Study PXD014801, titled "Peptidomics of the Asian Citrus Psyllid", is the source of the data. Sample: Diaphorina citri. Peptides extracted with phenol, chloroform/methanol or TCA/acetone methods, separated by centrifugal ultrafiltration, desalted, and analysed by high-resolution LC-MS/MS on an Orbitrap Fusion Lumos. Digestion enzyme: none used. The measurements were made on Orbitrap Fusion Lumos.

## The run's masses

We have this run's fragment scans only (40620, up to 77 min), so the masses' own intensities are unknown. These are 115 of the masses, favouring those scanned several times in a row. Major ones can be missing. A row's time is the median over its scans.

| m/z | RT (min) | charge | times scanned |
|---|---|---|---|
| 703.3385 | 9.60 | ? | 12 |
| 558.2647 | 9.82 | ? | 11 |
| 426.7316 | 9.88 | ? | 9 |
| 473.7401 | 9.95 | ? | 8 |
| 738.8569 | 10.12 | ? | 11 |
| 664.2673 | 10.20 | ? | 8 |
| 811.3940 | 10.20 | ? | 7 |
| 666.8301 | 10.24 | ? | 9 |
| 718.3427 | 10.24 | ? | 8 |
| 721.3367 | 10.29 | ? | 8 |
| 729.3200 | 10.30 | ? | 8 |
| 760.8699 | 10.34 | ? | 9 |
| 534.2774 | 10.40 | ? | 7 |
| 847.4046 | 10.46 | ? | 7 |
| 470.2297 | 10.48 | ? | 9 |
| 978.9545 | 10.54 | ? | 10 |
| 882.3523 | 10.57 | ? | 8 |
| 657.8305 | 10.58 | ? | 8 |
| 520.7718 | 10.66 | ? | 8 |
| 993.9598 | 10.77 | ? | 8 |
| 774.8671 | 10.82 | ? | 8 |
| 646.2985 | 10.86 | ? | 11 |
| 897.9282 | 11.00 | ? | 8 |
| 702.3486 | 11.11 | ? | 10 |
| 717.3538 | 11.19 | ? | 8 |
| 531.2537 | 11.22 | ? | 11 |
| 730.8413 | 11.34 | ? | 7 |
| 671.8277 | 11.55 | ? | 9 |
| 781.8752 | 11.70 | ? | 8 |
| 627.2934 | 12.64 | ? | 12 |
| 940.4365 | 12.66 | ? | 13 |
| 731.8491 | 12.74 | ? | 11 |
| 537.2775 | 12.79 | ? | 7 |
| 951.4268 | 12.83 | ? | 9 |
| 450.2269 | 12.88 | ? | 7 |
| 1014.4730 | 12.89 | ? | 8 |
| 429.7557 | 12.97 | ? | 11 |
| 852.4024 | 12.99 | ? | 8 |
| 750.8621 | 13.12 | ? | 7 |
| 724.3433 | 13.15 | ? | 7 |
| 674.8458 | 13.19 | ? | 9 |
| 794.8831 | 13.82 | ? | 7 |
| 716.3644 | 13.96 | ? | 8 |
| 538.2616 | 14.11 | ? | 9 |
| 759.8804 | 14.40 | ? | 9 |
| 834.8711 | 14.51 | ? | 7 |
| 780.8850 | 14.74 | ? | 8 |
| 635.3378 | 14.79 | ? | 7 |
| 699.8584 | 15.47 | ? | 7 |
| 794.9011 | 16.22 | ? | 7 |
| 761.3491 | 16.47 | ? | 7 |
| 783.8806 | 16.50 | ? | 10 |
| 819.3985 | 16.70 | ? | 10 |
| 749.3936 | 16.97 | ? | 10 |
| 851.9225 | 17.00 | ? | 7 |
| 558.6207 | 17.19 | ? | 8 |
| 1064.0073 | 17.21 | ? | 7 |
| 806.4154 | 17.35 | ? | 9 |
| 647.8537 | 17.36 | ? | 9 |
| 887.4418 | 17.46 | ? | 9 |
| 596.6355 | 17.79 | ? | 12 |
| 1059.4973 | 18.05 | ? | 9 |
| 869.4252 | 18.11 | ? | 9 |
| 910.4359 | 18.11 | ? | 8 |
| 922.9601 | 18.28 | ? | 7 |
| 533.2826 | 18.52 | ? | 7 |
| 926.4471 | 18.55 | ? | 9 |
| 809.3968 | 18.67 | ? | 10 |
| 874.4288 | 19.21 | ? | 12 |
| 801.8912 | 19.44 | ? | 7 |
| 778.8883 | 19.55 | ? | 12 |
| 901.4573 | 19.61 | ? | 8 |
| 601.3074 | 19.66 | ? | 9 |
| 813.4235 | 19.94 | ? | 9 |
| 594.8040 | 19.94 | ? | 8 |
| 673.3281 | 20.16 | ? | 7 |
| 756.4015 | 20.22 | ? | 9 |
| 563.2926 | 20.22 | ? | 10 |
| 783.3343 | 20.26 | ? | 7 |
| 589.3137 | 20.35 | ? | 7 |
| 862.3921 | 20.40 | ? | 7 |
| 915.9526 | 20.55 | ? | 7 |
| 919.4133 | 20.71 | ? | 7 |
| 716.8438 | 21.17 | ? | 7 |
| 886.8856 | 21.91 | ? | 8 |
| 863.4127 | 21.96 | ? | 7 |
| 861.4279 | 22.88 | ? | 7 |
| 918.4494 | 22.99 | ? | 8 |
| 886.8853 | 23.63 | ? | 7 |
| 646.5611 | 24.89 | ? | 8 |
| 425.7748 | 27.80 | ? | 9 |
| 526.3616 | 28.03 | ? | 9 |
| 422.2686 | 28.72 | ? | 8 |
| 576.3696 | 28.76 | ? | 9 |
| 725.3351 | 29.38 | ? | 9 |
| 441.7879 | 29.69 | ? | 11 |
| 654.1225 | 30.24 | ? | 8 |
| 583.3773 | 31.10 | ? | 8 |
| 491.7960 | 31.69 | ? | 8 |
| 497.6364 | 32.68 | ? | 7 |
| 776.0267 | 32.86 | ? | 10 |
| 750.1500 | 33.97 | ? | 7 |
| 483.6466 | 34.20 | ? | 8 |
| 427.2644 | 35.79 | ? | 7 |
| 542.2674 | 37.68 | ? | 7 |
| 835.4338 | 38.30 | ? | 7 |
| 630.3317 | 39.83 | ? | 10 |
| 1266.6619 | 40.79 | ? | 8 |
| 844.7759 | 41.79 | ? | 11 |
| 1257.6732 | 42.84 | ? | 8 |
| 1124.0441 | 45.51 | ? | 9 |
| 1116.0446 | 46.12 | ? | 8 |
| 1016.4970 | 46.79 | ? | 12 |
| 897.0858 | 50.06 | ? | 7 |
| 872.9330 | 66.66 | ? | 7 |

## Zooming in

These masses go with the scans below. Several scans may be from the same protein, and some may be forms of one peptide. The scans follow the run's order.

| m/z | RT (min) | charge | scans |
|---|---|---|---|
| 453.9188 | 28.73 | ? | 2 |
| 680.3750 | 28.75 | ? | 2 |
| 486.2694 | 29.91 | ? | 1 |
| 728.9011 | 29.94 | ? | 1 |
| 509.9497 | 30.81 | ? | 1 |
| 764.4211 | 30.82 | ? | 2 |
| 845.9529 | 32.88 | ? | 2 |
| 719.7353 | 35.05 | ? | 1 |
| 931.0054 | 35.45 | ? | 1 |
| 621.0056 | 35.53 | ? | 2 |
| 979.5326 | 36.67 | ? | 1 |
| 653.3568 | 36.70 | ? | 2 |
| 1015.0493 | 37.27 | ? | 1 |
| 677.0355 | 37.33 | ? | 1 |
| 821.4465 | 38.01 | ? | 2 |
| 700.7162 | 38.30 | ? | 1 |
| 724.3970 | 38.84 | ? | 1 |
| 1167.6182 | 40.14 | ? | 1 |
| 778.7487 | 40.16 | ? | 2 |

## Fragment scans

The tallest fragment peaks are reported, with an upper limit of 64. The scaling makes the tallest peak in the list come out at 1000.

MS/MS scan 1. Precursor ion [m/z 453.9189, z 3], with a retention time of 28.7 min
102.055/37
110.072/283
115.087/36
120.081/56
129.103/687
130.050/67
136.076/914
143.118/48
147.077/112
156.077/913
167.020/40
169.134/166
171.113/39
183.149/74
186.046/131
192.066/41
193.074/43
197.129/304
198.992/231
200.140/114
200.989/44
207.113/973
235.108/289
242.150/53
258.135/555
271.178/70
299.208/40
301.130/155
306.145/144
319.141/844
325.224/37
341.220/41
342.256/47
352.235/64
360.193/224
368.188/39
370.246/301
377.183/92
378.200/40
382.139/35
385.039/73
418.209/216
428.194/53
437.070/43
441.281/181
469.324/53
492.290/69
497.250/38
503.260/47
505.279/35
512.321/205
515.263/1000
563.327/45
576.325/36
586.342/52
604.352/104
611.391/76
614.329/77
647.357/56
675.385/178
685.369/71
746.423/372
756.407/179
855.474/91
Interpretation: AYAAKVAAVPVYH
Estimated confidence: 0.99
Alternatives: none in contention
Protein: Cuticle protein 7-like (LOC103519424, A0A1S3DIR9)
Annotated peaks: 156.077: y1+, 319.141: y2+, 418.209: y3+, 515.263: y4+, 258.135: y4++, 614.329: y5+, 685.369: y6+, 756.407: y7+, 855.474: y8+, 492.290: y9++, 563.327: y11++, 235.108: b2+, 306.145: b3+, 377.183: b4+, 505.279: b5+, 604.352: b6+, 675.385: b7+, 746.423: b8+, 301.130: y2-H2O+, 497.250: y4-H2O+, 586.342: b6-H2O+, 207.113: a2+, 143.118: int. VA-CO, 169.134: int. VP-CO, 171.113: int. VA, 197.129: int. VP, 200.140: int. AK, 242.150: int. VAA, 271.178: int. AAK, 299.208: int. AKV, 341.220: int. VAAV, 360.193: int. PVY, 370.246: int. AAKV, 110.072: immonium H, 136.076: immonium Y

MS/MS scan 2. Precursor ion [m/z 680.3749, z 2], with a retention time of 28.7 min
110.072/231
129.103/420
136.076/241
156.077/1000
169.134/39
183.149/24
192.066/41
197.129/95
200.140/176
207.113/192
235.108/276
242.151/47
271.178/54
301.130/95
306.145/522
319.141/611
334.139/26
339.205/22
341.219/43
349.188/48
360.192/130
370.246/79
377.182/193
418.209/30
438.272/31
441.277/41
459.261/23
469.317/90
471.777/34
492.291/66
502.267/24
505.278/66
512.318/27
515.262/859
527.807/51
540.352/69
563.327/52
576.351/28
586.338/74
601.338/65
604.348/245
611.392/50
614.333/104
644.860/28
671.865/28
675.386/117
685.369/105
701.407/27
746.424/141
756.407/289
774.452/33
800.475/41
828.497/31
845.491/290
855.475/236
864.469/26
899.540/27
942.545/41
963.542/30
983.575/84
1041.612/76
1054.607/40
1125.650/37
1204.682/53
The same neutral mass as scan 1, in a different charge state and at about the same time. Recurring here: that scan's y3+, y4+, y5+, y6+, y7+, y8+, y9++ and y11++.
Interpretation: AYAAKVAAVPVYH
Estimated confidence: 0.99
Alternatives: none in contention
Protein: Cuticle protein 7-like (LOC103519424, A0A1S3DIR9)
Annotated peaks: 156.077: y1+, 319.141: y2+, 418.209: y3+, 515.262: y4+, 614.333: y5+, 685.369: y6+, 756.407: y7+, 855.475: y8+, 983.575: y9+, 492.291: y9++, 1054.607: y10+, 527.807: y10++, 1125.650: y11+, 563.327: y11++, 644.860: y12++, 235.108: b2+, 306.145: b3+, 377.182: b4+, 505.278: b5+, 604.348: b6+, 675.386: b7+, 746.424: b8+, 845.491: b9+, 942.545: b10+, 471.777: b10++, 1041.612: b11+, 1204.682: b12+, 301.130: y2-H2O+, 586.338: b6-H2O+, 207.113: a2+, 349.188: a4+, 576.351: a6+, 671.865: precursor-NH3++, 169.134: int. VP-CO, 197.129: int. VP, 200.140: int. AK, 242.151: int. VAA, 271.178: int. AAK, 339.205: int. AAVP, 341.219: int. VAAV, 360.192: int. PVY, 370.246: int. AAKV, 459.261: int. VPVY, 110.072: immonium H, 136.076: immonium Y

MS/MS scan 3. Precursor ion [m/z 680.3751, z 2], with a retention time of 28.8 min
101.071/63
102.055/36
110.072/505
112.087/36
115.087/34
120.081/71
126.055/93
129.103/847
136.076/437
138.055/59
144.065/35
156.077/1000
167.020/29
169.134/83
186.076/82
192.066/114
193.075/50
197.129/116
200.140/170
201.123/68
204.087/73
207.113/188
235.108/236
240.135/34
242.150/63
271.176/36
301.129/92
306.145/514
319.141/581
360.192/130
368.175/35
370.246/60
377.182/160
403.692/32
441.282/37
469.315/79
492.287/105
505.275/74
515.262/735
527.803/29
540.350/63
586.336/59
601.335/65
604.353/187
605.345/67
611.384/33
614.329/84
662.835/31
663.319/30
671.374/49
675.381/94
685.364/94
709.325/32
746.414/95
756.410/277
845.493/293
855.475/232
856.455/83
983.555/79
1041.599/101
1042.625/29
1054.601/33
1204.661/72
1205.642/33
The same precursor as scan 2 and at about the same time. Recurring here: that scan's y5+, y6+, y7+, y8+, y9+, y9++, y10+ and y10++.
Interpretation: AYAAKVAAVPVYH
Estimated confidence: 0.99
Alternatives: none in contention
Protein: Cuticle protein 7-like (LOC103519424, A0A1S3DIR9)
Annotated peaks: 156.077: y1+, 319.141: y2+, 515.262: y4+, 614.329: y5+, 685.364: y6+, 756.410: y7+, 855.475: y8+, 983.555: y9+, 492.287: y9++, 1054.601: y10+, 527.803: y10++, 235.108: b2+, 306.145: b3+, 377.182: b4+, 505.275: b5+, 604.353: b6+, 675.381: b7+, 746.414: b8+, 845.493: b9+, 1041.599: b11+, 1204.661: b12+, 301.129: y2-H2O+, 586.336: b6-H2O+, 207.113: a2+, 671.374: precursor-H2O++, 169.134: int. VP-CO, 197.129: int. VP, 200.140: int. AK, 242.150: int. VAA, 271.176: int. AAK, 360.192: int. PVY, 370.246: int. AAKV, 110.072: immonium H, 136.076: immonium Y

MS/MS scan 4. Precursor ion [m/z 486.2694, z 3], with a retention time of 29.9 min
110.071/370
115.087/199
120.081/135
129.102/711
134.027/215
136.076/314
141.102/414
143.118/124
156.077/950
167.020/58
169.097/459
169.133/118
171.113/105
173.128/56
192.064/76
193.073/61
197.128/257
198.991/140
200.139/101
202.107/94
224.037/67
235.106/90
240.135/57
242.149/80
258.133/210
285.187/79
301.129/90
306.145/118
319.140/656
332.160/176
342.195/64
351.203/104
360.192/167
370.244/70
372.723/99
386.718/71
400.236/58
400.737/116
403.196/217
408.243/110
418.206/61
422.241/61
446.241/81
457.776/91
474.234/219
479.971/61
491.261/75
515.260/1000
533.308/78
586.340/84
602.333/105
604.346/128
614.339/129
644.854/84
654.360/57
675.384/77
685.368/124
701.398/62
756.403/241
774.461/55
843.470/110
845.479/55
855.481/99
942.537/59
Against scan 3, the neutral mass is about 97.05 Da heavier. Recurring here: that scan's y1+, y2+, y4+, y6+, y7+ and y8+. Shifted by that mass: that scan's b2+ to 332.160 (b3+ here), b3+ to 403.196 (b4+ here), b4+ to 474.234 (b5+ here), b5+ to 602.333 (b6+ here), b6+ to 701.398 (b7+ here).
Interpretation: PAYAAKVAAVPVYH
Estimated confidence: 0.99
Alternatives: none in contention
Protein: Cuticle protein 7-like (LOC103519424, A0A1S3DIR9)
Annotated peaks: 156.077: y1+, 319.140: y2+, 418.206: y3+, 515.260: y4+, 258.133: y4++, 685.368: y6+, 756.403: y7+, 855.481: y8+, 644.854: y12++, 169.097: b2+, 332.160: b3+, 403.196: b4+, 474.234: b5+, 602.333: b6+, 701.398: b7+, 351.203: b7++, 386.718: b8++, 843.470: b9+, 422.241: b9++, 942.537: b10+, 301.129: y2-H2O+, 342.195: b7-H2O++, 141.102: a2+, 446.241: a5+, 143.118: int. VA-CO, 169.133: int. VP-CO, 171.113: int. VA, 197.128: int. VP, 200.139: int. AK, 235.106: int. AY, 242.149: int. VAA, 306.145: int. AYA, 360.192: int. PVY, 370.244: int. AAKV, 110.071: immonium H, 136.076: immonium Y

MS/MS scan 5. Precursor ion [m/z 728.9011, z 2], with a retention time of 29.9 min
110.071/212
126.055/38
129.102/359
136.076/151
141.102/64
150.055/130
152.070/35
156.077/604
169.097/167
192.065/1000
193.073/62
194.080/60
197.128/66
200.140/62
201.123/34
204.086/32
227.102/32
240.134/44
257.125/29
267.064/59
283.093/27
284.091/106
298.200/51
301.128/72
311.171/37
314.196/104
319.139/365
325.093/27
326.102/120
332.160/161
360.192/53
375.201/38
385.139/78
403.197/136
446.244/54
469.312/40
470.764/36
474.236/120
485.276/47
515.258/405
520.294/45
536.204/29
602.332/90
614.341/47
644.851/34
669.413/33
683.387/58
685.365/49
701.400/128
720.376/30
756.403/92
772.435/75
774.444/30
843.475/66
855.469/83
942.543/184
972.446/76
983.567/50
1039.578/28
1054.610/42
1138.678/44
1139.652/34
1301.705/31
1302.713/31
The same neutral mass as scan 4, in a different charge state and at about the same time. Recurring here: that scan's b10+, y1+, y2+, y4+, y6+, y7+, y8+ and y12++.
Interpretation: PAYAAKVAAVPVYH
Estimated confidence: 0.99
Alternatives: none in contention
Protein: Cuticle protein 7-like (LOC103519424, A0A1S3DIR9)
Annotated peaks: 156.077: y1+, 319.139: y2+, 515.258: y4+, 614.341: y5+, 685.365: y6+, 756.403: y7+, 855.469: y8+, 983.567: y9+, 1054.610: y10+, 644.851: y12++, 169.097: b2+, 332.160: b3+, 403.197: b4+, 474.236: b5+, 602.332: b6+, 701.400: b7+, 772.435: b8+, 843.475: b9+, 942.543: b10+, 1039.578: b11+, 520.294: b11++, 1138.678: b12+, 1301.705: b13+, 301.128: y2-H2O+, 683.387: b7-H2O+, 141.102: a2+, 375.201: a4+, 720.376: precursor-NH3++, 197.128: int. VP, 200.140: int. AK, 360.192: int. PVY, 110.071: immonium H, 136.076: immonium Y, 1302.713: b13+ isotope

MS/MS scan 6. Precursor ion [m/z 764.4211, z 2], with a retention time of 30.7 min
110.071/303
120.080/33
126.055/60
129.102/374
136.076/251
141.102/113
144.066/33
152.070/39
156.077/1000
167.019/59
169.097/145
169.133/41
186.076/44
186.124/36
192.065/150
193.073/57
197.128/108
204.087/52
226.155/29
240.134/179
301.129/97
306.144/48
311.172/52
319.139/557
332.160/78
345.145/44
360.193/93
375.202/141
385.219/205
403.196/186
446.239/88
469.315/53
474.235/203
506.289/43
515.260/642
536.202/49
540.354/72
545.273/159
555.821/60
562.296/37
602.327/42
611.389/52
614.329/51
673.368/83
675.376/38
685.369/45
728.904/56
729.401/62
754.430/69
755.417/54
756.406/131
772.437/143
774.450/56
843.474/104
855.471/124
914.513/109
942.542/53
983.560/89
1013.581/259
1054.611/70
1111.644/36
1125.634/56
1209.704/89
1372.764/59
Against scan 5, the neutral mass is about 71.04 Da heavier. The peaks in common include that scan's y2+, y4+, y5+, y6+, y7+, y8+, y9+ and y10+. Moved by the same mass: that scan's b2+ to 240.134 (b3+ here), b3+ to 403.196 (b4+ here), b4+ to 474.235 (b5+ here), b5+ to 545.273 (b6+ here), b6+ to 673.368 (b7+ here).
Interpretation: APAYAAKVAAVPVYH
Estimated confidence: 0.99
Alternatives: none in contention
Protein: Cuticle protein 7-like (LOC103519424, A0A1S3DIR9)
Annotated peaks: 156.077: y1+, 319.139: y2+, 515.260: y4+, 614.329: y5+, 685.369: y6+, 756.406: y7+, 855.471: y8+, 983.560: y9+, 1054.611: y10+, 1125.634: y11+, 728.904: y14++, 169.097: b2+, 240.134: b3+, 403.196: b4+, 474.235: b5+, 545.273: b6+, 673.368: b7+, 772.437: b8+, 843.474: b9+, 914.513: b10+, 1013.581: b11+, 555.821: b12++, 1209.704: b13+, 1372.764: b14+, 301.129: y2-H2O+, 754.430: b8-H2O+, 141.102: a2+, 375.202: a4+, 446.239: a5+, 755.417: precursor-H2O++, 169.133: int. VP-CO, 197.128: int. VP, 306.144: int. AYA, 332.160: int. PAY, 360.193: int. PVY, 602.327: int. PAYAAK, 110.071: immonium H, 136.076: immonium Y, 729.401: y14++ isotope

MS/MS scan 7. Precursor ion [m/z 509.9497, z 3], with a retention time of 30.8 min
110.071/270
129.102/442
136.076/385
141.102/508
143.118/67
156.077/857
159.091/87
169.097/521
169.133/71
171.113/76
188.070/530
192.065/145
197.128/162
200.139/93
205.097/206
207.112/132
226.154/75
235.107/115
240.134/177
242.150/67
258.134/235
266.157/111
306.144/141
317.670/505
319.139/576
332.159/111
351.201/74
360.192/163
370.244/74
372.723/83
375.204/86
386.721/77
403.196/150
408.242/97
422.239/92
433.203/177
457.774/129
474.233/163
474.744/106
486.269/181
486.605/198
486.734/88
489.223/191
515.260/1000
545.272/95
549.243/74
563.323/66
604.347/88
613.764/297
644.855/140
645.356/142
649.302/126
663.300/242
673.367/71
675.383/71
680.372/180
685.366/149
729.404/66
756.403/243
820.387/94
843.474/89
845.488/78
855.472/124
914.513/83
The same neutral mass as scan 6, in a different charge state and at about the same time. Recurring here: scan 6's b9+, b10+, y1+, y2+, y4+, y6+, y7+ and y8+.
Interpretation: APAYAAKVAAVPVYH
Estimated confidence: 0.99
Alternatives: none in contention
Protein: Cuticle protein 7-like (LOC103519424, A0A1S3DIR9)
Annotated peaks: 156.077: y1+, 319.139: y2+, 515.260: y4+, 258.134: y4++, 685.366: y6+, 756.403: y7+, 855.472: y8+, 563.323: y11++, 644.855: y12++, 680.372: y13++, 486.269: y14+++, 169.097: b2+, 240.134: b3+, 403.196: b4+, 474.233: b5+, 545.272: b6+, 673.367: b7+, 386.721: b8++, 843.474: b9+, 422.239: b9++, 914.513: b10+, 141.102: a2+, 375.204: a4+, 143.118: int. VA-CO, 169.133: int. VP-CO, 171.113: int. VA, 197.128: int. VP, 200.139: int. AK, 207.112: int. AY-CO, 235.107: int. AY, 242.150: int. VAA, 306.144: int. AYA, 332.159: int. PAY, 360.192: int. PVY, 370.244: int. AAKV, 110.071: immonium H, 136.076: immonium Y, 486.605: y14+++ isotope, 645.356: y12++ isotope

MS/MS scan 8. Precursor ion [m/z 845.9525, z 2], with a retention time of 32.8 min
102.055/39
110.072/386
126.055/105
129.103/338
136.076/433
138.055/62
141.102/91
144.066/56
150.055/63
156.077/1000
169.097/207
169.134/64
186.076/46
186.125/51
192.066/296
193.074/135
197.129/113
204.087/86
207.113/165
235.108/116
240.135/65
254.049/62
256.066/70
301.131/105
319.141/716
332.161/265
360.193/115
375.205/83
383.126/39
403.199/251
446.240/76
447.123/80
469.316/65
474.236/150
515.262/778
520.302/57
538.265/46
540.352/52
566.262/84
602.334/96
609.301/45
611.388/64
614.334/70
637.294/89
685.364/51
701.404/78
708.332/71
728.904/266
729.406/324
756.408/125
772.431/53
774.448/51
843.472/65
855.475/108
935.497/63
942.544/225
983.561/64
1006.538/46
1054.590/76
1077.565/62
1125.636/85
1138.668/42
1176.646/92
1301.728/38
Compared with scan 6, the neutral mass is about 163.06 Da heavier. Recurring here: that scan's y5+, y6+, y7+, y8+, y9+, y10+, y11+ and y14++. Shifted by that mass: that scan's b2+ to 332.161 (b3+ here), b3+ to 403.199 (b4+ here), b4+ to 566.262 (b5+ here), b5+ to 637.294 (b6+ here), b6+ to 708.332 (b7+ here).
Interpretation: YAPAYAAKVAAVPVYH
Estimated confidence: 0.99
Alternatives: none in contention
Protein: Cuticle protein 7-like (LOC103519424, A0A1S3DIR9)
Annotated peaks: 156.077: y1+, 319.141: y2+, 515.262: y4+, 614.334: y5+, 685.364: y6+, 756.408: y7+, 855.475: y8+, 983.561: y9+, 1054.590: y10+, 1125.636: y11+, 728.904: y14++, 235.108: b2+, 332.161: b3+, 403.199: b4+, 566.262: b5+, 637.294: b6+, 708.332: b7+, 935.497: b9+, 1006.538: b10+, 1077.565: b11+, 1176.646: b12+, 301.131: y2-H2O+, 207.113: a2+, 375.205: a4+, 538.265: a5+, 609.301: a6+, 141.102: int. AP-CO, 169.097: int. AP, 169.134: int. VP-CO, 197.129: int. VP, 240.135: int. APA, 360.193: int. PVY, 474.236: int. PAYAA, 602.334: int. PAYAAK, 110.072: immonium H, 136.076: immonium Y, 729.406: y14++ isotope

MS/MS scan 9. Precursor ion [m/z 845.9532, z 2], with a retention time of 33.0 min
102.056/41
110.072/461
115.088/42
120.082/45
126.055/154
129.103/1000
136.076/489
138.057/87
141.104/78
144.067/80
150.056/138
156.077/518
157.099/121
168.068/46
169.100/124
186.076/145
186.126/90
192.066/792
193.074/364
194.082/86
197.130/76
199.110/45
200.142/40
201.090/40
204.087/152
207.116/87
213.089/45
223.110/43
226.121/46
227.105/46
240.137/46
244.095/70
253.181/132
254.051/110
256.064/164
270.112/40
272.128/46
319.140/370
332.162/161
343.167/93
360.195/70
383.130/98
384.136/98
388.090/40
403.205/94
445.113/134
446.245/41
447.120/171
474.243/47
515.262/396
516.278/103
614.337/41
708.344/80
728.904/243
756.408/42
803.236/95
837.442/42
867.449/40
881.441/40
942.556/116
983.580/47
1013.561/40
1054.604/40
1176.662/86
The same precursor as scan 8 and at about the same time. Shared peaks include that scan's y1+, y2+, y4+, y5+, y7+, y9+, y10+ and y14++.
Interpretation: YAPAYAAKVAAVPVYH
Estimated confidence: 0.99
Alternatives: none in contention
Protein: Cuticle protein 7-like (LOC103519424, A0A1S3DIR9)
Annotated peaks: 156.077: y1+, 319.140: y2+, 515.262: y4+, 614.337: y5+, 756.408: y7+, 983.580: y9+, 1054.604: y10+, 728.904: y14++, 332.162: b3+, 403.205: b4+, 708.344: b7+, 1176.662: b12+, 207.116: a2+, 837.442: precursor-NH3++, 240.137: int. APA, 360.195: int. PVY, 110.072: immonium H, 136.076: immonium Y

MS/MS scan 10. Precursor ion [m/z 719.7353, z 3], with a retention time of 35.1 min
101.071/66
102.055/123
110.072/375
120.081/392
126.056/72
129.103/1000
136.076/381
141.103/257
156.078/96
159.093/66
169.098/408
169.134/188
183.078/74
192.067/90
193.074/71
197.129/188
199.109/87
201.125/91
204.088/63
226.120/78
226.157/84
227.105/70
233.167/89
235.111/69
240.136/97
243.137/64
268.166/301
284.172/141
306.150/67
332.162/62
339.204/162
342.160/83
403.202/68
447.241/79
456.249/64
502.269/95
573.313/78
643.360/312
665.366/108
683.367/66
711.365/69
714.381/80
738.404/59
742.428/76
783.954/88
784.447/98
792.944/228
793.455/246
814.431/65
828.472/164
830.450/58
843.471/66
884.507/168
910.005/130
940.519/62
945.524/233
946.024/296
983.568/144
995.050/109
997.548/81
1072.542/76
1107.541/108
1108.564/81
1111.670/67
Interpretation: APVAYAPAYAAKVAAVPVYHK
Estimated confidence: 0.99
Alternatives: none in contention
Protein: Cuticle protein 7-like (LOC103519424, A0A1S3DIR9)
Annotated peaks: 284.172: y2+, 447.241: y3+, 643.360: y5+, 742.428: y6+, 884.507: y8+, 983.568: y9+, 1111.670: y10+, 792.944: y15++, 828.472: y16++, 910.005: y17++, 945.524: y18++, 995.050: y19++, 169.098: b2+, 268.166: b3+, 339.204: b4+, 502.269: b5+, 573.313: b6+, 129.103: y1-H2O+, 784.447: y15-NH3++, 997.548: b20-NH3++, 141.103: a2+, 169.134: int. PV-CO, 197.129: int. PV, 235.111: int. AY, 240.136: int. APA, 332.162: int. YAP, 403.202: int. AYAP, 110.072: immonium H, 136.076: immonium Y, 946.024: y18++ isotope

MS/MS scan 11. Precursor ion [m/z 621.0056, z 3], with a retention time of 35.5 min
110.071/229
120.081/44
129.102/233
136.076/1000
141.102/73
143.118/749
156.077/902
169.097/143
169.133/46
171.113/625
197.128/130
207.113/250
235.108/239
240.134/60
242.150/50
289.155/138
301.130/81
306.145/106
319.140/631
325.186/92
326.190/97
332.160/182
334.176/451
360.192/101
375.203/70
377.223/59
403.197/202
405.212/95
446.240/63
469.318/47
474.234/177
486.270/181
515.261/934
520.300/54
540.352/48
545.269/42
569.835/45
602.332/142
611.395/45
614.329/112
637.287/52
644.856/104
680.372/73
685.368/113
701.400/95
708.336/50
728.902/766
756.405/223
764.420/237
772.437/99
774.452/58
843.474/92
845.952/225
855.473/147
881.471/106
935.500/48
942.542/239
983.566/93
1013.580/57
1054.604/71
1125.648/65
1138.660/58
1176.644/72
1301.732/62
Relative to scan 9, this peptide measures about 170.10 Da heavier. Recurring here: that scan's y1+, y2+, y4+, y5+, y7+, y9+, y10+ and y14++.
Interpretation: VAYAPAYAAKVAAVPVYH
Estimated confidence: 0.99
Alternatives: none in contention
Protein: Cuticle protein 7-like (LOC103519424, A0A1S3DIR9)
Annotated peaks: 156.077: y1+, 319.140: y2+, 515.261: y4+, 614.329: y5+, 685.368: y6+, 756.405: y7+, 855.473: y8+, 983.566: y9+, 1054.604: y10+, 1125.648: y11+, 644.856: y12++, 680.372: y13++, 728.902: y14++, 764.420: y15++, 845.952: y16++, 881.471: y17++, 171.113: b2+, 334.176: b3+, 405.212: b4+, 1176.644: b12+, 301.130: y2-H2O+, 143.118: a2+, 141.102: int. AP-CO, 169.097: int. AP, 169.133: int. VP-CO, 197.128: int. VP, 207.113: int. AY-CO, 235.108: int. AY, 240.134: int. APA, 242.150: int. VAA, 306.145: int. AYA, 332.160: int. YAP, 360.192: int. PVY, 403.197: int. AYAP, 474.234: int. PAYAA, 602.332: int. PAYAAK, 110.071: immonium H, 136.076: immonium Y

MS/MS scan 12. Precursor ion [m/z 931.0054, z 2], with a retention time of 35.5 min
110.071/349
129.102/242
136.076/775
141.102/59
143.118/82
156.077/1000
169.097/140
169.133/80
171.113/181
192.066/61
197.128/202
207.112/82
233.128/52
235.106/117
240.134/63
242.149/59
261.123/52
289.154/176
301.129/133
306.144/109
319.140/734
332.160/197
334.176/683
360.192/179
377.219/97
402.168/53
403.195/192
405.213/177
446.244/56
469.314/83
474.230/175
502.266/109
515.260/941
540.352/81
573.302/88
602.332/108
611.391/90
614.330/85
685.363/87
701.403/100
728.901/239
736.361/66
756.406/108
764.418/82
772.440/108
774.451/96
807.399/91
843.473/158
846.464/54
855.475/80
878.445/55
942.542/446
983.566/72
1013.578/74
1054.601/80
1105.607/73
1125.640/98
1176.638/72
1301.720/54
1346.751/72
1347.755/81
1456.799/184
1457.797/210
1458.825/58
Same neutral mass as scan 11, at another charge and at about the same time. The peaks in common include that scan's y6+, y7+, y8+, y9+, y10+, y11+, y14++ and y15++.
Interpretation: VAYAPAYAAKVAAVPVYH
Estimated confidence: 0.99
Alternatives: none in contention
Protein: Cuticle protein 7-like (LOC103519424, A0A1S3DIR9)
Annotated peaks: 156.077: y1+, 319.140: y2+, 515.260: y4+, 614.330: y5+, 685.363: y6+, 756.406: y7+, 855.475: y8+, 983.566: y9+, 1054.601: y10+, 1125.640: y11+, 1456.799: y14+, 728.901: y14++, 764.418: y15++, 171.113: b2+, 334.176: b3+, 405.213: b4+, 502.266: b5+, 573.302: b6+, 736.361: b7+, 807.399: b8+, 878.445: b9+, 1105.607: b11+, 1176.638: b12+, 1346.751: b14+, 301.129: y2-H2O+, 143.118: a2+, 377.219: a4+, 141.102: int. AP-CO, 169.097: int. AP, 169.133: int. VP-CO, 197.128: int. VP, 207.112: int. AY-CO, 235.106: int. AY, 240.134: int. APA, 242.149: int. VAA, 306.144: int. AYA, 332.160: int. YAP, 360.192: int. PVY, 403.195: int. AYAP, 602.332: int. PAYAAK, 110.071: immonium H, 136.076: immonium Y, 1347.755: b14+ isotope, 1457.797: y14+ isotope

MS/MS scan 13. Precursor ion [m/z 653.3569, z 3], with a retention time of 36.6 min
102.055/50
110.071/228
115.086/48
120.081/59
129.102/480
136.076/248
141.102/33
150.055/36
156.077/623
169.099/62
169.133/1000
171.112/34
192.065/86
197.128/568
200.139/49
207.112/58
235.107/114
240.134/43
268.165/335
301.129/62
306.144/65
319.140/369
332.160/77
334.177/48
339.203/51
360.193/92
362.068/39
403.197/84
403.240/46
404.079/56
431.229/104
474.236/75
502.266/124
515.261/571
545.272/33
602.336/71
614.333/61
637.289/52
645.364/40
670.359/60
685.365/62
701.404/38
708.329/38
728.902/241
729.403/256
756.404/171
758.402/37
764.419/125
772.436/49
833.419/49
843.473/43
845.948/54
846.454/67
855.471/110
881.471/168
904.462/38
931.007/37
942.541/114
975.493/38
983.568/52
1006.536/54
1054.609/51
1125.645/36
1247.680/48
Against scan 12, this peptide measures about 97.05 Da heavier. Shared peaks include scan 12's y6+, y7+, y8+, y9+, y10+, y11+, y14++ and y15++. Shifted by that mass: scan 12's b2+ to 268.165 (b3+ here), b3+ to 431.229 (b4+ here), b4+ to 502.266 (b5+ here), b6+ to 670.359 (b7+ here), b7+ to 833.419 (b8+ here).
Interpretation: PVAYAPAYAAKVAAVPVYH
Estimated confidence: 0.99
Alternatives: none in contention
Protein: Cuticle protein 7-like (LOC103519424, A0A1S3DIR9)
Annotated peaks: 156.077: y1+, 319.140: y2+, 515.261: y4+, 614.333: y5+, 685.365: y6+, 756.404: y7+, 855.471: y8+, 983.568: y9+, 1054.609: y10+, 1125.645: y11+, 728.902: y14++, 764.419: y15++, 845.948: y16++, 881.471: y17++, 931.007: y18++, 197.128: b2+, 268.165: b3+, 431.229: b4+, 502.266: b5+, 670.359: b7+, 833.419: b8+, 904.462: b9+, 975.493: b10+, 301.129: y2-H2O+, 169.133: a2+, 141.102: int. AP-CO, 169.099: int. AP, 171.112: int. VA, 200.139: int. AK, 207.112: int. AY-CO, 235.107: int. AY, 240.134: int. APA, 306.144: int. AYA, 332.160: int. YAP, 334.177: int. VAY, 339.203: int. AAVP, 360.193: int. PVY, 403.197: int. AYAP, 474.236: int. PAYAA, 110.071: immonium H, 136.076: immonium Y, 729.403: y14++ isotope, 846.454: y16++ isotope

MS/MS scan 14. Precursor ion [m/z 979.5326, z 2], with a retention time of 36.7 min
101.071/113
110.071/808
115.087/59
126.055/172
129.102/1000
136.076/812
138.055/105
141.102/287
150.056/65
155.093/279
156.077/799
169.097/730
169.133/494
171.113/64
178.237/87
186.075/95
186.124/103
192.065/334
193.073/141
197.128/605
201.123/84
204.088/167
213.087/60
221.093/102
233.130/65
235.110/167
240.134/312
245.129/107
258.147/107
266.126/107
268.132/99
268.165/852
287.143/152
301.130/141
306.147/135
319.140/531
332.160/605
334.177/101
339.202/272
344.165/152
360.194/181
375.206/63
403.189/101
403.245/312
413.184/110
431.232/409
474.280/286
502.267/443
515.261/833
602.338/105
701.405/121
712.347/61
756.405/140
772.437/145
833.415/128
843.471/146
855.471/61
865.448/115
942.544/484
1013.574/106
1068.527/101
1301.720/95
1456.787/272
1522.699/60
The same neutral mass as scan 13, at another charge and at about the same time. Recurring here: scan 13's b4+, b5+, b8+, y1+, y2+, y4+, y7+ and y8+.
Interpretation: PVAYAPAYAAKVAAVPVYH
Estimated confidence: 0.99
Alternatives: none in contention
Protein: Cuticle protein 7-like (LOC103519424, A0A1S3DIR9)
Annotated peaks: 156.077: y1+, 319.140: y2+, 515.261: y4+, 756.405: y7+, 855.471: y8+, 1456.787: y14+, 197.128: b2+, 268.165: b3+, 431.232: b4+, 502.267: b5+, 833.415: b8+, 301.130: y2-H2O+, 169.133: a2+, 141.102: int. AP-CO, 169.097: int. AP, 171.113: int. VA, 240.134: int. APA, 306.147: int. AYA, 332.160: int. YAP, 334.177: int. VAY, 339.202: int. AAVP, 360.194: int. PVY, 110.071: immonium H, 136.076: immonium Y

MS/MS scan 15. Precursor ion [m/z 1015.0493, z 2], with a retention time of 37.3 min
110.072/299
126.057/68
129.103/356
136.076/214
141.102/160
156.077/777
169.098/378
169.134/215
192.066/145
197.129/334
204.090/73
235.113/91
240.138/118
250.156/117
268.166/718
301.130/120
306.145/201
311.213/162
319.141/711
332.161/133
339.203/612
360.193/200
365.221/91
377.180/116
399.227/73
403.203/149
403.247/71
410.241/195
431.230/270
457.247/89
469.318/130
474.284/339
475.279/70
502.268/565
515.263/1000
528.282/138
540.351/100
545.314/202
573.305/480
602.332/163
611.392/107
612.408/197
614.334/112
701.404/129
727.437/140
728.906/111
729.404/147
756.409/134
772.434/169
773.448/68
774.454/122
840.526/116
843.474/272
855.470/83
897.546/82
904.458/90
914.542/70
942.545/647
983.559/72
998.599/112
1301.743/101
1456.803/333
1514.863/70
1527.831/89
Relative to scan 14, the neutral mass is about 71.03 Da heavier. Shared peaks include scan 14's y1+, y2+, y4+, y7+, y8+ and y14+. Moved by the same mass: that scan's b2+ to 268.166 (b3+ here), b3+ to 339.203 (b4+ here), b4+ to 502.268 (b5+ here), b5+ to 573.305 (b6+ here), b8+ to 904.458 (b9+ here).
Interpretation: APVAYAPAYAAKVAAVPVYH
Estimated confidence: 0.99
Alternatives: none in contention
Protein: Cuticle protein 7-like (LOC103519424, A0A1S3DIR9)
Annotated peaks: 156.077: y1+, 319.141: y2+, 515.263: y4+, 614.334: y5+, 756.409: y7+, 855.470: y8+, 1456.803: y14+, 728.906: y14++, 1527.831: y15+, 169.098: b2+, 268.166: b3+, 339.203: b4+, 502.268: b5+, 573.305: b6+, 904.458: b9+, 301.130: y2-H2O+, 250.156: b3-H2O+, 141.102: a2+, 545.314: a6+, 169.134: int. PV-CO, 197.129: int. PV, 306.145: int. AYA, 332.161: int. YAP, 360.193: int. PVY, 377.180: int. AYAA, 431.230: int. PVAY, 602.332: int. PAYAAK, 110.072: immonium H, 136.076: immonium Y, 729.404: y14++ isotope

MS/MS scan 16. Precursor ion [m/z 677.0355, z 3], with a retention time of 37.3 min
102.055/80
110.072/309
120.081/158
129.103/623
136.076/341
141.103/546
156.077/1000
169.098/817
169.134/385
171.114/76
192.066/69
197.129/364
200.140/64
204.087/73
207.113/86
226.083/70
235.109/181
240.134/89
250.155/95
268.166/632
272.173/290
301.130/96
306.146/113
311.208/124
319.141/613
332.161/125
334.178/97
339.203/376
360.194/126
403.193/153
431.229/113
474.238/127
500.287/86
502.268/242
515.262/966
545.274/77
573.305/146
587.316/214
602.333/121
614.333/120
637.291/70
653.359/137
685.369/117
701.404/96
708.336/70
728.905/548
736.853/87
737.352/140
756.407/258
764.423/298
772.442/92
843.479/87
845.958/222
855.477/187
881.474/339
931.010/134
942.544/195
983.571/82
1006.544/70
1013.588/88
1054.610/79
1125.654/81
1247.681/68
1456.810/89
Same neutral mass as scan 15, in a different charge state and at about the same time. Shared peaks include that scan's y1+, y2+, y4+, y5+, y7+, y8+, y14+ and y14++.
Interpretation: APVAYAPAYAAKVAAVPVYH
Estimated confidence: 0.99
Alternatives: none in contention
Protein: Cuticle protein 7-like (LOC103519424, A0A1S3DIR9)
Annotated peaks: 156.077: y1+, 319.141: y2+, 515.262: y4+, 614.333: y5+, 685.369: y6+, 756.407: y7+, 855.477: y8+, 983.571: y9+, 1054.610: y10+, 1125.654: y11+, 1456.810: y14+, 728.905: y14++, 764.423: y15++, 845.958: y16++, 881.474: y17++, 931.010: y18++, 653.359: y19+++, 169.098: b2+, 268.166: b3+, 339.203: b4+, 502.268: b5+, 573.305: b6+, 301.130: y2-H2O+, 250.155: b3-H2O+, 141.103: a2+, 311.208: a4+, 169.134: int. PV-CO, 171.114: int. VA, 197.129: int. PV, 200.140: int. AK, 207.113: int. AY-CO, 235.109: int. AY, 240.134: int. APA, 306.146: int. AYA, 332.161: int. YAP, 334.178: int. VAY, 360.194: int. PVY, 431.229: int. PVAY, 474.238: int. PAYAA, 602.333: int. PAYAAK, 110.072: immonium H, 136.076: immonium Y

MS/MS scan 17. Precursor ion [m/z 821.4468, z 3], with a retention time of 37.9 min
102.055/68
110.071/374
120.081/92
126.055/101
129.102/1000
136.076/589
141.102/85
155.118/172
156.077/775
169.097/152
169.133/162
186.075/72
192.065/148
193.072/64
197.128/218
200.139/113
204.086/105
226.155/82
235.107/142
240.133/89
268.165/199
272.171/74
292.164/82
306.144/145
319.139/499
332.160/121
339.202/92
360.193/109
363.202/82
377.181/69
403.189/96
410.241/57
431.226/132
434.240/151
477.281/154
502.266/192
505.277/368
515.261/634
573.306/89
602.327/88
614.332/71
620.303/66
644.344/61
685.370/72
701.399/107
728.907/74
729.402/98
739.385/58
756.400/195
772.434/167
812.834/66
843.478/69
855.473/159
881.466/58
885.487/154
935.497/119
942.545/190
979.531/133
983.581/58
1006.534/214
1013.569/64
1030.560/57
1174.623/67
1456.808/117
Compared with scan 16, the neutral mass is about 433.23 Da heavier. Shared peaks include that scan's y2+, y4+, y5+, y6+, y7+, y8+, y14++ and y17++. Shifted by that mass: scan 16's b2+ to 602.327 (b6+ here), b3+ to 701.399 (b7+ here), b4+ to 772.434 (b8+ here), b5+ to 935.497 (b9+ here), b6+ to 1006.534 (b10+ here).
Interpretation: KYAAAPVAYAPAYAAKVAAVPVYH
Estimated confidence: 0.99
Alternatives: none in contention
Protein: Cuticle protein 7-like (LOC103519424, A0A1S3DIR9)
Annotated peaks: 156.077: y1+, 319.139: y2+, 515.261: y4+, 614.332: y5+, 685.370: y6+, 756.400: y7+, 855.473: y8+, 728.907: y14++, 881.466: y17++, 979.531: y19++, 292.164: b2+, 363.202: b3+, 434.240: b4+, 505.277: b5+, 602.327: b6+, 701.399: b7+, 772.434: b8+, 935.497: b9+, 1006.534: b10+, 1174.623: b12+, 477.281: a5+, 141.102: int. AP-CO, 169.097: int. AP, 169.133: int. PV-CO, 197.128: int. PV, 200.139: int. AK, 235.107: int. YA, 240.133: int. AAP, 268.165: int. APV, 306.144: int. YAA, 332.160: int. YAP, 339.202: int. AAPV, 360.193: int. PVY, 377.181: int. YAAA, 431.226: int. PVAY, 502.266: int. PVAYA, 110.071: immonium H, 136.076: immonium Y, 729.402: y14++ isotope

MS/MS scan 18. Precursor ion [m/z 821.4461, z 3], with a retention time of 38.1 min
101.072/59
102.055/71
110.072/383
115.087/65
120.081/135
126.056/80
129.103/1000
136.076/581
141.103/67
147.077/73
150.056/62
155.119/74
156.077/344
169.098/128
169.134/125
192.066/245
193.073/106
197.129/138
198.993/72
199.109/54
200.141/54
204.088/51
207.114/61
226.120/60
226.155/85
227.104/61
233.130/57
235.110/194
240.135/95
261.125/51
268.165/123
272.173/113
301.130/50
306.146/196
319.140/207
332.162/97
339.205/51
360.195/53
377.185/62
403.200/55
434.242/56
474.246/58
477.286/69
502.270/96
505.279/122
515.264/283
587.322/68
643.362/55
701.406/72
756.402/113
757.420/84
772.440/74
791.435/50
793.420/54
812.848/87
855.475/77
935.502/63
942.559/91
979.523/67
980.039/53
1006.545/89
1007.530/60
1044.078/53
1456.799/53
The same precursor as scan 17 and at about the same time. Shared peaks include that scan's b9+, b10+, y1+, y2+, y4+, y7+, y8+ and y19++.
Interpretation: KYAAAPVAYAPAYAAKVAAVPVYH
Estimated confidence: 0.90
Alternatives: none in contention
Protein: Cuticle protein 7-like (LOC103519424, A0A1S3DIR9)
Annotated peaks: 156.077: y1+, 319.140: y2+, 515.264: y4+, 756.402: y7+, 855.475: y8+, 1456.799: y14+, 979.523: y19++, 434.242: b4+, 505.279: b5+, 701.406: b7+, 772.440: b8+, 935.502: b9+, 1006.545: b10+, 301.130: y2-H2O+, 477.286: a5+, 240.135: int. AAP, 268.165: int. APV, 306.146: int. YAA, 332.162: int. YAP, 339.205: int. AAPV, 360.195: int. PVY, 377.185: int. YAAA, 403.200: int. AYAP, 502.270: int. PVAYA, 110.072: immonium H, 136.076: immonium Y

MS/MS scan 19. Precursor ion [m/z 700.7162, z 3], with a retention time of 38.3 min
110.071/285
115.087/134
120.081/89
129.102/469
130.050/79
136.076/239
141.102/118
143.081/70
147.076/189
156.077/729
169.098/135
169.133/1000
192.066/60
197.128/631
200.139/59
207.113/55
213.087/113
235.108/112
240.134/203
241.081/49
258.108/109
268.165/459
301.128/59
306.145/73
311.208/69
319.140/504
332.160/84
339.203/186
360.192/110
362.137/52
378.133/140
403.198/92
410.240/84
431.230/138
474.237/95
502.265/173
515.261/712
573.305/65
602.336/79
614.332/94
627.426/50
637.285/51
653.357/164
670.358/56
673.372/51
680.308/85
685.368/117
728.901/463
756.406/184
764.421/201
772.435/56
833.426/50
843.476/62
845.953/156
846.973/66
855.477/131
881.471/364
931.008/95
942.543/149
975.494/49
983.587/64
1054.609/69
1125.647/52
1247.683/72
Relative to scan 16, the neutral mass is about 71.04 Da heavier. The peaks in common include that scan's y10+, y11+, y14++, y15++, y16++, y17++, y18++ and y19+++. Shifted by that mass: that scan's b2+ to 240.134 (b3+ here), b3+ to 339.203 (b4+ here), b4+ to 410.240 (b5+ here), b5+ to 573.305 (b6+ here).
Interpretation: AAPVAYAPAYAAKVAAVPVYH
Estimated confidence: 0.99
Alternatives: none in contention
Protein: Cuticle protein 7-like (LOC103519424, A0A1S3DIR9)
Annotated peaks: 156.077: y1+, 319.140: y2+, 515.261: y4+, 614.332: y5+, 685.368: y6+, 756.406: y7+, 855.477: y8+, 1054.609: y10+, 1125.647: y11+, 728.901: y14++, 764.421: y15++, 845.953: y16++, 881.471: y17++, 931.008: y18++, 653.357: y19+++, 143.081: b2+, 240.134: b3+, 339.203: b4+, 410.240: b5+, 573.305: b6+, 975.494: b10+, 301.128: y2-H2O+, 115.087: a2+, 311.208: a4+, 141.102: int. AP-CO, 169.098: int. AP, 169.133: int. PV-CO, 197.128: int. PV, 200.139: int. AK, 207.113: int. AY-CO, 235.108: int. AY, 268.165: int. APV, 306.145: int. AYA, 332.160: int. YAP, 360.192: int. PVY, 403.198: int. AYAP, 431.230: int. PVAY, 474.237: int. PAYAA, 502.265: int. PVAYA, 110.071: immonium H, 136.076: immonium Y

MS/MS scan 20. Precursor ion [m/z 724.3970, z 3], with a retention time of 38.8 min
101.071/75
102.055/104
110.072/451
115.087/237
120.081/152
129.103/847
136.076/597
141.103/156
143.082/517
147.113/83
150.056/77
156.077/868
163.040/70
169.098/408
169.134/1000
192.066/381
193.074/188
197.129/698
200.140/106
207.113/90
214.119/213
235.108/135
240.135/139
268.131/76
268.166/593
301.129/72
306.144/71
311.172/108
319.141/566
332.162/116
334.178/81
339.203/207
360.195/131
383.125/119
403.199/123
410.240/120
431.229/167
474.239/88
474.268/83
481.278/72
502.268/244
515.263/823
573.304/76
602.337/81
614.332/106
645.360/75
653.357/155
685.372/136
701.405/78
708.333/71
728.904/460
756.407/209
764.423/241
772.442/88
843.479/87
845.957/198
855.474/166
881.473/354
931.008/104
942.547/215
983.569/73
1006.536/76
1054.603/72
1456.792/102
Relative to scan 19, the neutral mass is about 71.04 Da heavier. Shared peaks include scan 19's y8+, y10+, y14++, y15++, y16++, y17++, y18++ and y19+++. Shifted by that mass: that scan's b3+ to 311.172 (b4+ here), b4+ to 410.240 (b5+ here), b5+ to 481.278 (b6+ here).
Interpretation: AAAPVAYAPAYAAKVAAVPVYH
Estimated confidence: 0.99
Alternatives: none in contention
Protein: Cuticle protein 7-like (LOC103519424, A0A1S3DIR9)
Annotated peaks: 156.077: y1+, 319.141: y2+, 515.263: y4+, 614.332: y5+, 685.372: y6+, 756.407: y7+, 855.474: y8+, 983.569: y9+, 1054.603: y10+, 1456.792: y14+, 728.904: y14++, 764.423: y15++, 845.957: y16++, 881.473: y17++, 931.008: y18++, 653.357: y19+++, 143.082: b2+, 214.119: b3+, 311.172: b4+, 410.240: b5+, 481.278: b6+, 301.129: y2-H2O+, 1006.536: y20-NH3++, 115.087: a2+, 141.103: int. AP-CO, 169.098: int. AP, 169.134: int. PV-CO, 197.129: int. PV, 200.140: int. AK, 207.113: int. AY-CO, 235.108: int. AY, 240.135: int. AAP, 268.166: int. APV, 306.144: int. AYA, 332.162: int. YAP, 334.178: int. VAY, 339.203: int. AAPV, 360.195: int. PVY, 403.199: int. AYAP, 431.229: int. PVAY, 474.239: int. PAYAA, 502.268: int. PVAYA, 110.072: immonium H, 136.076: immonium Y

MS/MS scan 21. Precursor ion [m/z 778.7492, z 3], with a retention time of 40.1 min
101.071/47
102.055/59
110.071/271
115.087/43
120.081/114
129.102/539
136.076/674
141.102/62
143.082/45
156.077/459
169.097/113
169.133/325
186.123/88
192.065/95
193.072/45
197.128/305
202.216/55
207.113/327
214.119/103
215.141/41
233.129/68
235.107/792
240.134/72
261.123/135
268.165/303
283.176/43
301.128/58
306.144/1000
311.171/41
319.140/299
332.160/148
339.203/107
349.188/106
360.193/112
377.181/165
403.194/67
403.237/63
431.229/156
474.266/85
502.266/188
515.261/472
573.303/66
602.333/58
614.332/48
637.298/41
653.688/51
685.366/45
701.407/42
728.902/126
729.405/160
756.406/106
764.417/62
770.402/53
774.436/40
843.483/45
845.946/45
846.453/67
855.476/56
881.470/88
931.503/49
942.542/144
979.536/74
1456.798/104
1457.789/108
Relative to scan 18, this peptide measures about 128.09 Da lighter. The peaks in common include scan 18's y1+, y2+, y4+, y7+, y8+, y14+ and y19++. Shifted by that mass: scan 18's b4+ to 306.144 (b3+ here), b5+ to 377.181 (b4+ here), b7+ to 573.303 (b6+ here).
Interpretation: YAAAPVAYAPAYAAKVAAVPVYH
Estimated confidence: 0.99
Alternatives: none in contention
Protein: Cuticle protein 7-like (LOC103519424, A0A1S3DIR9)
Annotated peaks: 156.077: y1+, 319.140: y2+, 515.261: y4+, 614.332: y5+, 685.366: y6+, 756.406: y7+, 855.476: y8+, 1456.798: y14+, 728.902: y14++, 764.417: y15++, 845.946: y16++, 881.470: y17++, 979.536: y19++, 235.107: b2+, 306.144: b3+, 377.181: b4+, 573.303: b6+, 301.128: y2-H2O+, 207.113: a2+, 349.188: a4+, 115.087: int. AA-CO, 141.102: int. AP-CO, 143.082: int. AA, 169.097: int. AP, 169.133: int. PV-CO, 197.128: int. PV, 214.119: int. AAA, 240.134: int. AAP, 268.165: int. APV, 311.171: int. AAAP, 332.160: int. YAP, 339.203: int. AAPV, 360.193: int. PVY, 403.194: int. AYAP, 431.229: int. PVAY, 502.266: int. PVAYA, 602.333: int. PAYAAK, 110.071: immonium H, 136.076: immonium Y, 729.405: y14++ isotope, 846.453: y16++ isotope

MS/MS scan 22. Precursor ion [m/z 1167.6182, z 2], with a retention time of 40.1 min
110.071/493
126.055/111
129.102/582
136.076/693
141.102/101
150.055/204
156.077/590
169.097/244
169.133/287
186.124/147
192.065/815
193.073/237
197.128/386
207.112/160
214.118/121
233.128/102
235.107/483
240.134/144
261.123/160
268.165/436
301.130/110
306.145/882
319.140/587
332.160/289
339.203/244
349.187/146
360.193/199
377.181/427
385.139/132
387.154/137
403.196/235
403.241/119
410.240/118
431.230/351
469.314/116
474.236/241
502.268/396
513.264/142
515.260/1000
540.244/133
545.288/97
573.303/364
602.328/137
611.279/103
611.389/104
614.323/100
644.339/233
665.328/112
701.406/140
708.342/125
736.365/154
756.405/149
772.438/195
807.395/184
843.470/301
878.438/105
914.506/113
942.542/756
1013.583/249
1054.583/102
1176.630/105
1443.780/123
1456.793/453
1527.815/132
Same neutral mass as scan 21, in a different charge state and at about the same time. Shared peaks include that scan's b4+, b6+, y1+, y2+, y4+, y5+, y7+ and y14+.
Interpretation: YAAAPVAYAPAYAAKVAAVPVYH
Estimated confidence: 0.99
Alternatives: none in contention
Protein: Cuticle protein 7-like (LOC103519424, A0A1S3DIR9)
Annotated peaks: 156.077: y1+, 319.140: y2+, 515.260: y4+, 614.323: y5+, 756.405: y7+, 1456.793: y14+, 1527.815: y15+, 235.107: b2+, 306.145: b3+, 377.181: b4+, 474.236: b5+, 573.303: b6+, 644.339: b7+, 807.395: b8+, 878.438: b9+, 301.130: y2-H2O+, 207.112: a2+, 349.187: a4+, 141.102: int. AP-CO, 169.097: int. AP, 169.133: int. PV-CO, 197.128: int. PV, 214.118: int. AAA, 240.134: int. AAP, 268.165: int. APV, 332.160: int. YAP, 339.203: int. AAPV, 360.193: int. PVY, 403.196: int. AYAP, 431.230: int. PVAY, 502.268: int. PVAYA, 602.328: int. PAYAAK, 110.071: immonium H, 136.076: immonium Y

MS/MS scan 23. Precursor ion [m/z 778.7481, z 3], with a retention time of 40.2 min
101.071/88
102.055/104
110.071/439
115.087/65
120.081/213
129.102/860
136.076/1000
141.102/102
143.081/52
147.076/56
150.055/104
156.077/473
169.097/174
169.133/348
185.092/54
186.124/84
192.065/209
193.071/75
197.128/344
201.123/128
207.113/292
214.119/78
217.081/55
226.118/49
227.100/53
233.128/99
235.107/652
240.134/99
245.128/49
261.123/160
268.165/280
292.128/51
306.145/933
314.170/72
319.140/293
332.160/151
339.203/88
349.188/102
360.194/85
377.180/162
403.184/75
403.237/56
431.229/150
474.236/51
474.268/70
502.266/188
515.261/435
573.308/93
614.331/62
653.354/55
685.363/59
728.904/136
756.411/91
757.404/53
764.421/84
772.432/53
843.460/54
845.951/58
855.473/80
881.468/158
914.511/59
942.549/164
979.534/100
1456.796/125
Same neutral mass as scan 22, at another charge and at about the same time. The peaks in common include that scan's b5+, b6+, y1+, y2+, y4+, y5+, y7+ and y14+.
Interpretation: YAAAPVAYAPAYAAKVAAVPVYH
Estimated confidence: 0.99
Alternatives: none in contention
Protein: Cuticle protein 7-like (LOC103519424, A0A1S3DIR9)
Annotated peaks: 156.077: y1+, 319.140: y2+, 515.261: y4+, 614.331: y5+, 685.363: y6+, 756.411: y7+, 855.473: y8+, 1456.796: y14+, 728.904: y14++, 764.421: y15++, 845.951: y16++, 881.468: y17++, 979.534: y19++, 235.107: b2+, 306.145: b3+, 377.180: b4+, 474.236: b5+, 573.308: b6+, 207.113: a2+, 349.188: a4+, 115.087: int. AA-CO, 141.102: int. AP-CO, 143.081: int. AA, 169.097: int. AP, 169.133: int. PV-CO, 197.128: int. PV, 214.119: int. AAA, 240.134: int. AAP, 268.165: int. APV, 332.160: int. YAP, 339.203: int. AAPV, 360.194: int. PVY, 431.229: int. PVAY, 502.266: int. PVAYA, 110.071: immonium H, 136.076: immonium Y

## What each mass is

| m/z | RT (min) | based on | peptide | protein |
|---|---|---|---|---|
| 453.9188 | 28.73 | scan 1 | AYAAKVAAVPVYH | Cuticle protein 7-like (A0A1S3DIR9) |
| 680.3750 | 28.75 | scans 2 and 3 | AYAAKVAAVPVYH | Cuticle protein 7-like (A0A1S3DIR9) |
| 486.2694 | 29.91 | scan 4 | PAYAAKVAAVPVYH | Cuticle protein 7-like (A0A1S3DIR9) |
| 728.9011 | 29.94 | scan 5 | PAYAAKVAAVPVYH | Cuticle protein 7-like (A0A1S3DIR9) |
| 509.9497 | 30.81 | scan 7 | APAYAAKVAAVPVYH | Cuticle protein 7-like (A0A1S3DIR9) |
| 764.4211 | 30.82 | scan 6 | APAYAAKVAAVPVYH | Cuticle protein 7-like (A0A1S3DIR9) |
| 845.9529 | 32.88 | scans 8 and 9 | YAPAYAAKVAAVPVYH | Cuticle protein 7-like (A0A1S3DIR9) |
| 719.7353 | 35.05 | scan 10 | APVAYAPAYAAKVAAVPVYHK | Cuticle protein 7-like (A0A1S3DIR9) |
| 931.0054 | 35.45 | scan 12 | VAYAPAYAAKVAAVPVYH | Cuticle protein 7-like (A0A1S3DIR9) |
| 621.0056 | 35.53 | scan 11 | VAYAPAYAAKVAAVPVYH | Cuticle protein 7-like (A0A1S3DIR9) |
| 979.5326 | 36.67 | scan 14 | PVAYAPAYAAKVAAVPVYH | Cuticle protein 7-like (A0A1S3DIR9) |
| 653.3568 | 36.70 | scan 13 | PVAYAPAYAAKVAAVPVYH | Cuticle protein 7-like (A0A1S3DIR9) |
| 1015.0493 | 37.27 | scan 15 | APVAYAPAYAAKVAAVPVYH | Cuticle protein 7-like (A0A1S3DIR9) |
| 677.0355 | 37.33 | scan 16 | APVAYAPAYAAKVAAVPVYH | Cuticle protein 7-like (A0A1S3DIR9) |
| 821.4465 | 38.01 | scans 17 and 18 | KYAAAPVAYAPAYAAKVAAVPVYH | Cuticle protein 7-like (A0A1S3DIR9) |
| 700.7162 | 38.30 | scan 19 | AAPVAYAPAYAAKVAAVPVYH | Cuticle protein 7-like (A0A1S3DIR9) |
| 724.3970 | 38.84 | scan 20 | AAAPVAYAPAYAAKVAAVPVYH | Cuticle protein 7-like (A0A1S3DIR9) |
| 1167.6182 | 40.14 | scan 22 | YAAAPVAYAPAYAAKVAAVPVYH | Cuticle protein 7-like (A0A1S3DIR9) |
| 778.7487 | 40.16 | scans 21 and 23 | YAAAPVAYAPAYAAKVAAVPVYH | Cuticle protein 7-like (A0A1S3DIR9) |

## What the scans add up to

- Scans 1, 2, 3, 4, 5, 6, 7, 8, 9, 10, 11, 12, 13, 14, 15, 16, 17, 18, 19, 20, 21, 22 and 23: 12 peptides of Cuticle protein 7-like (LOC103519424, A0A1S3DIR9). These scans cover residues 170-194 of its 194 residues.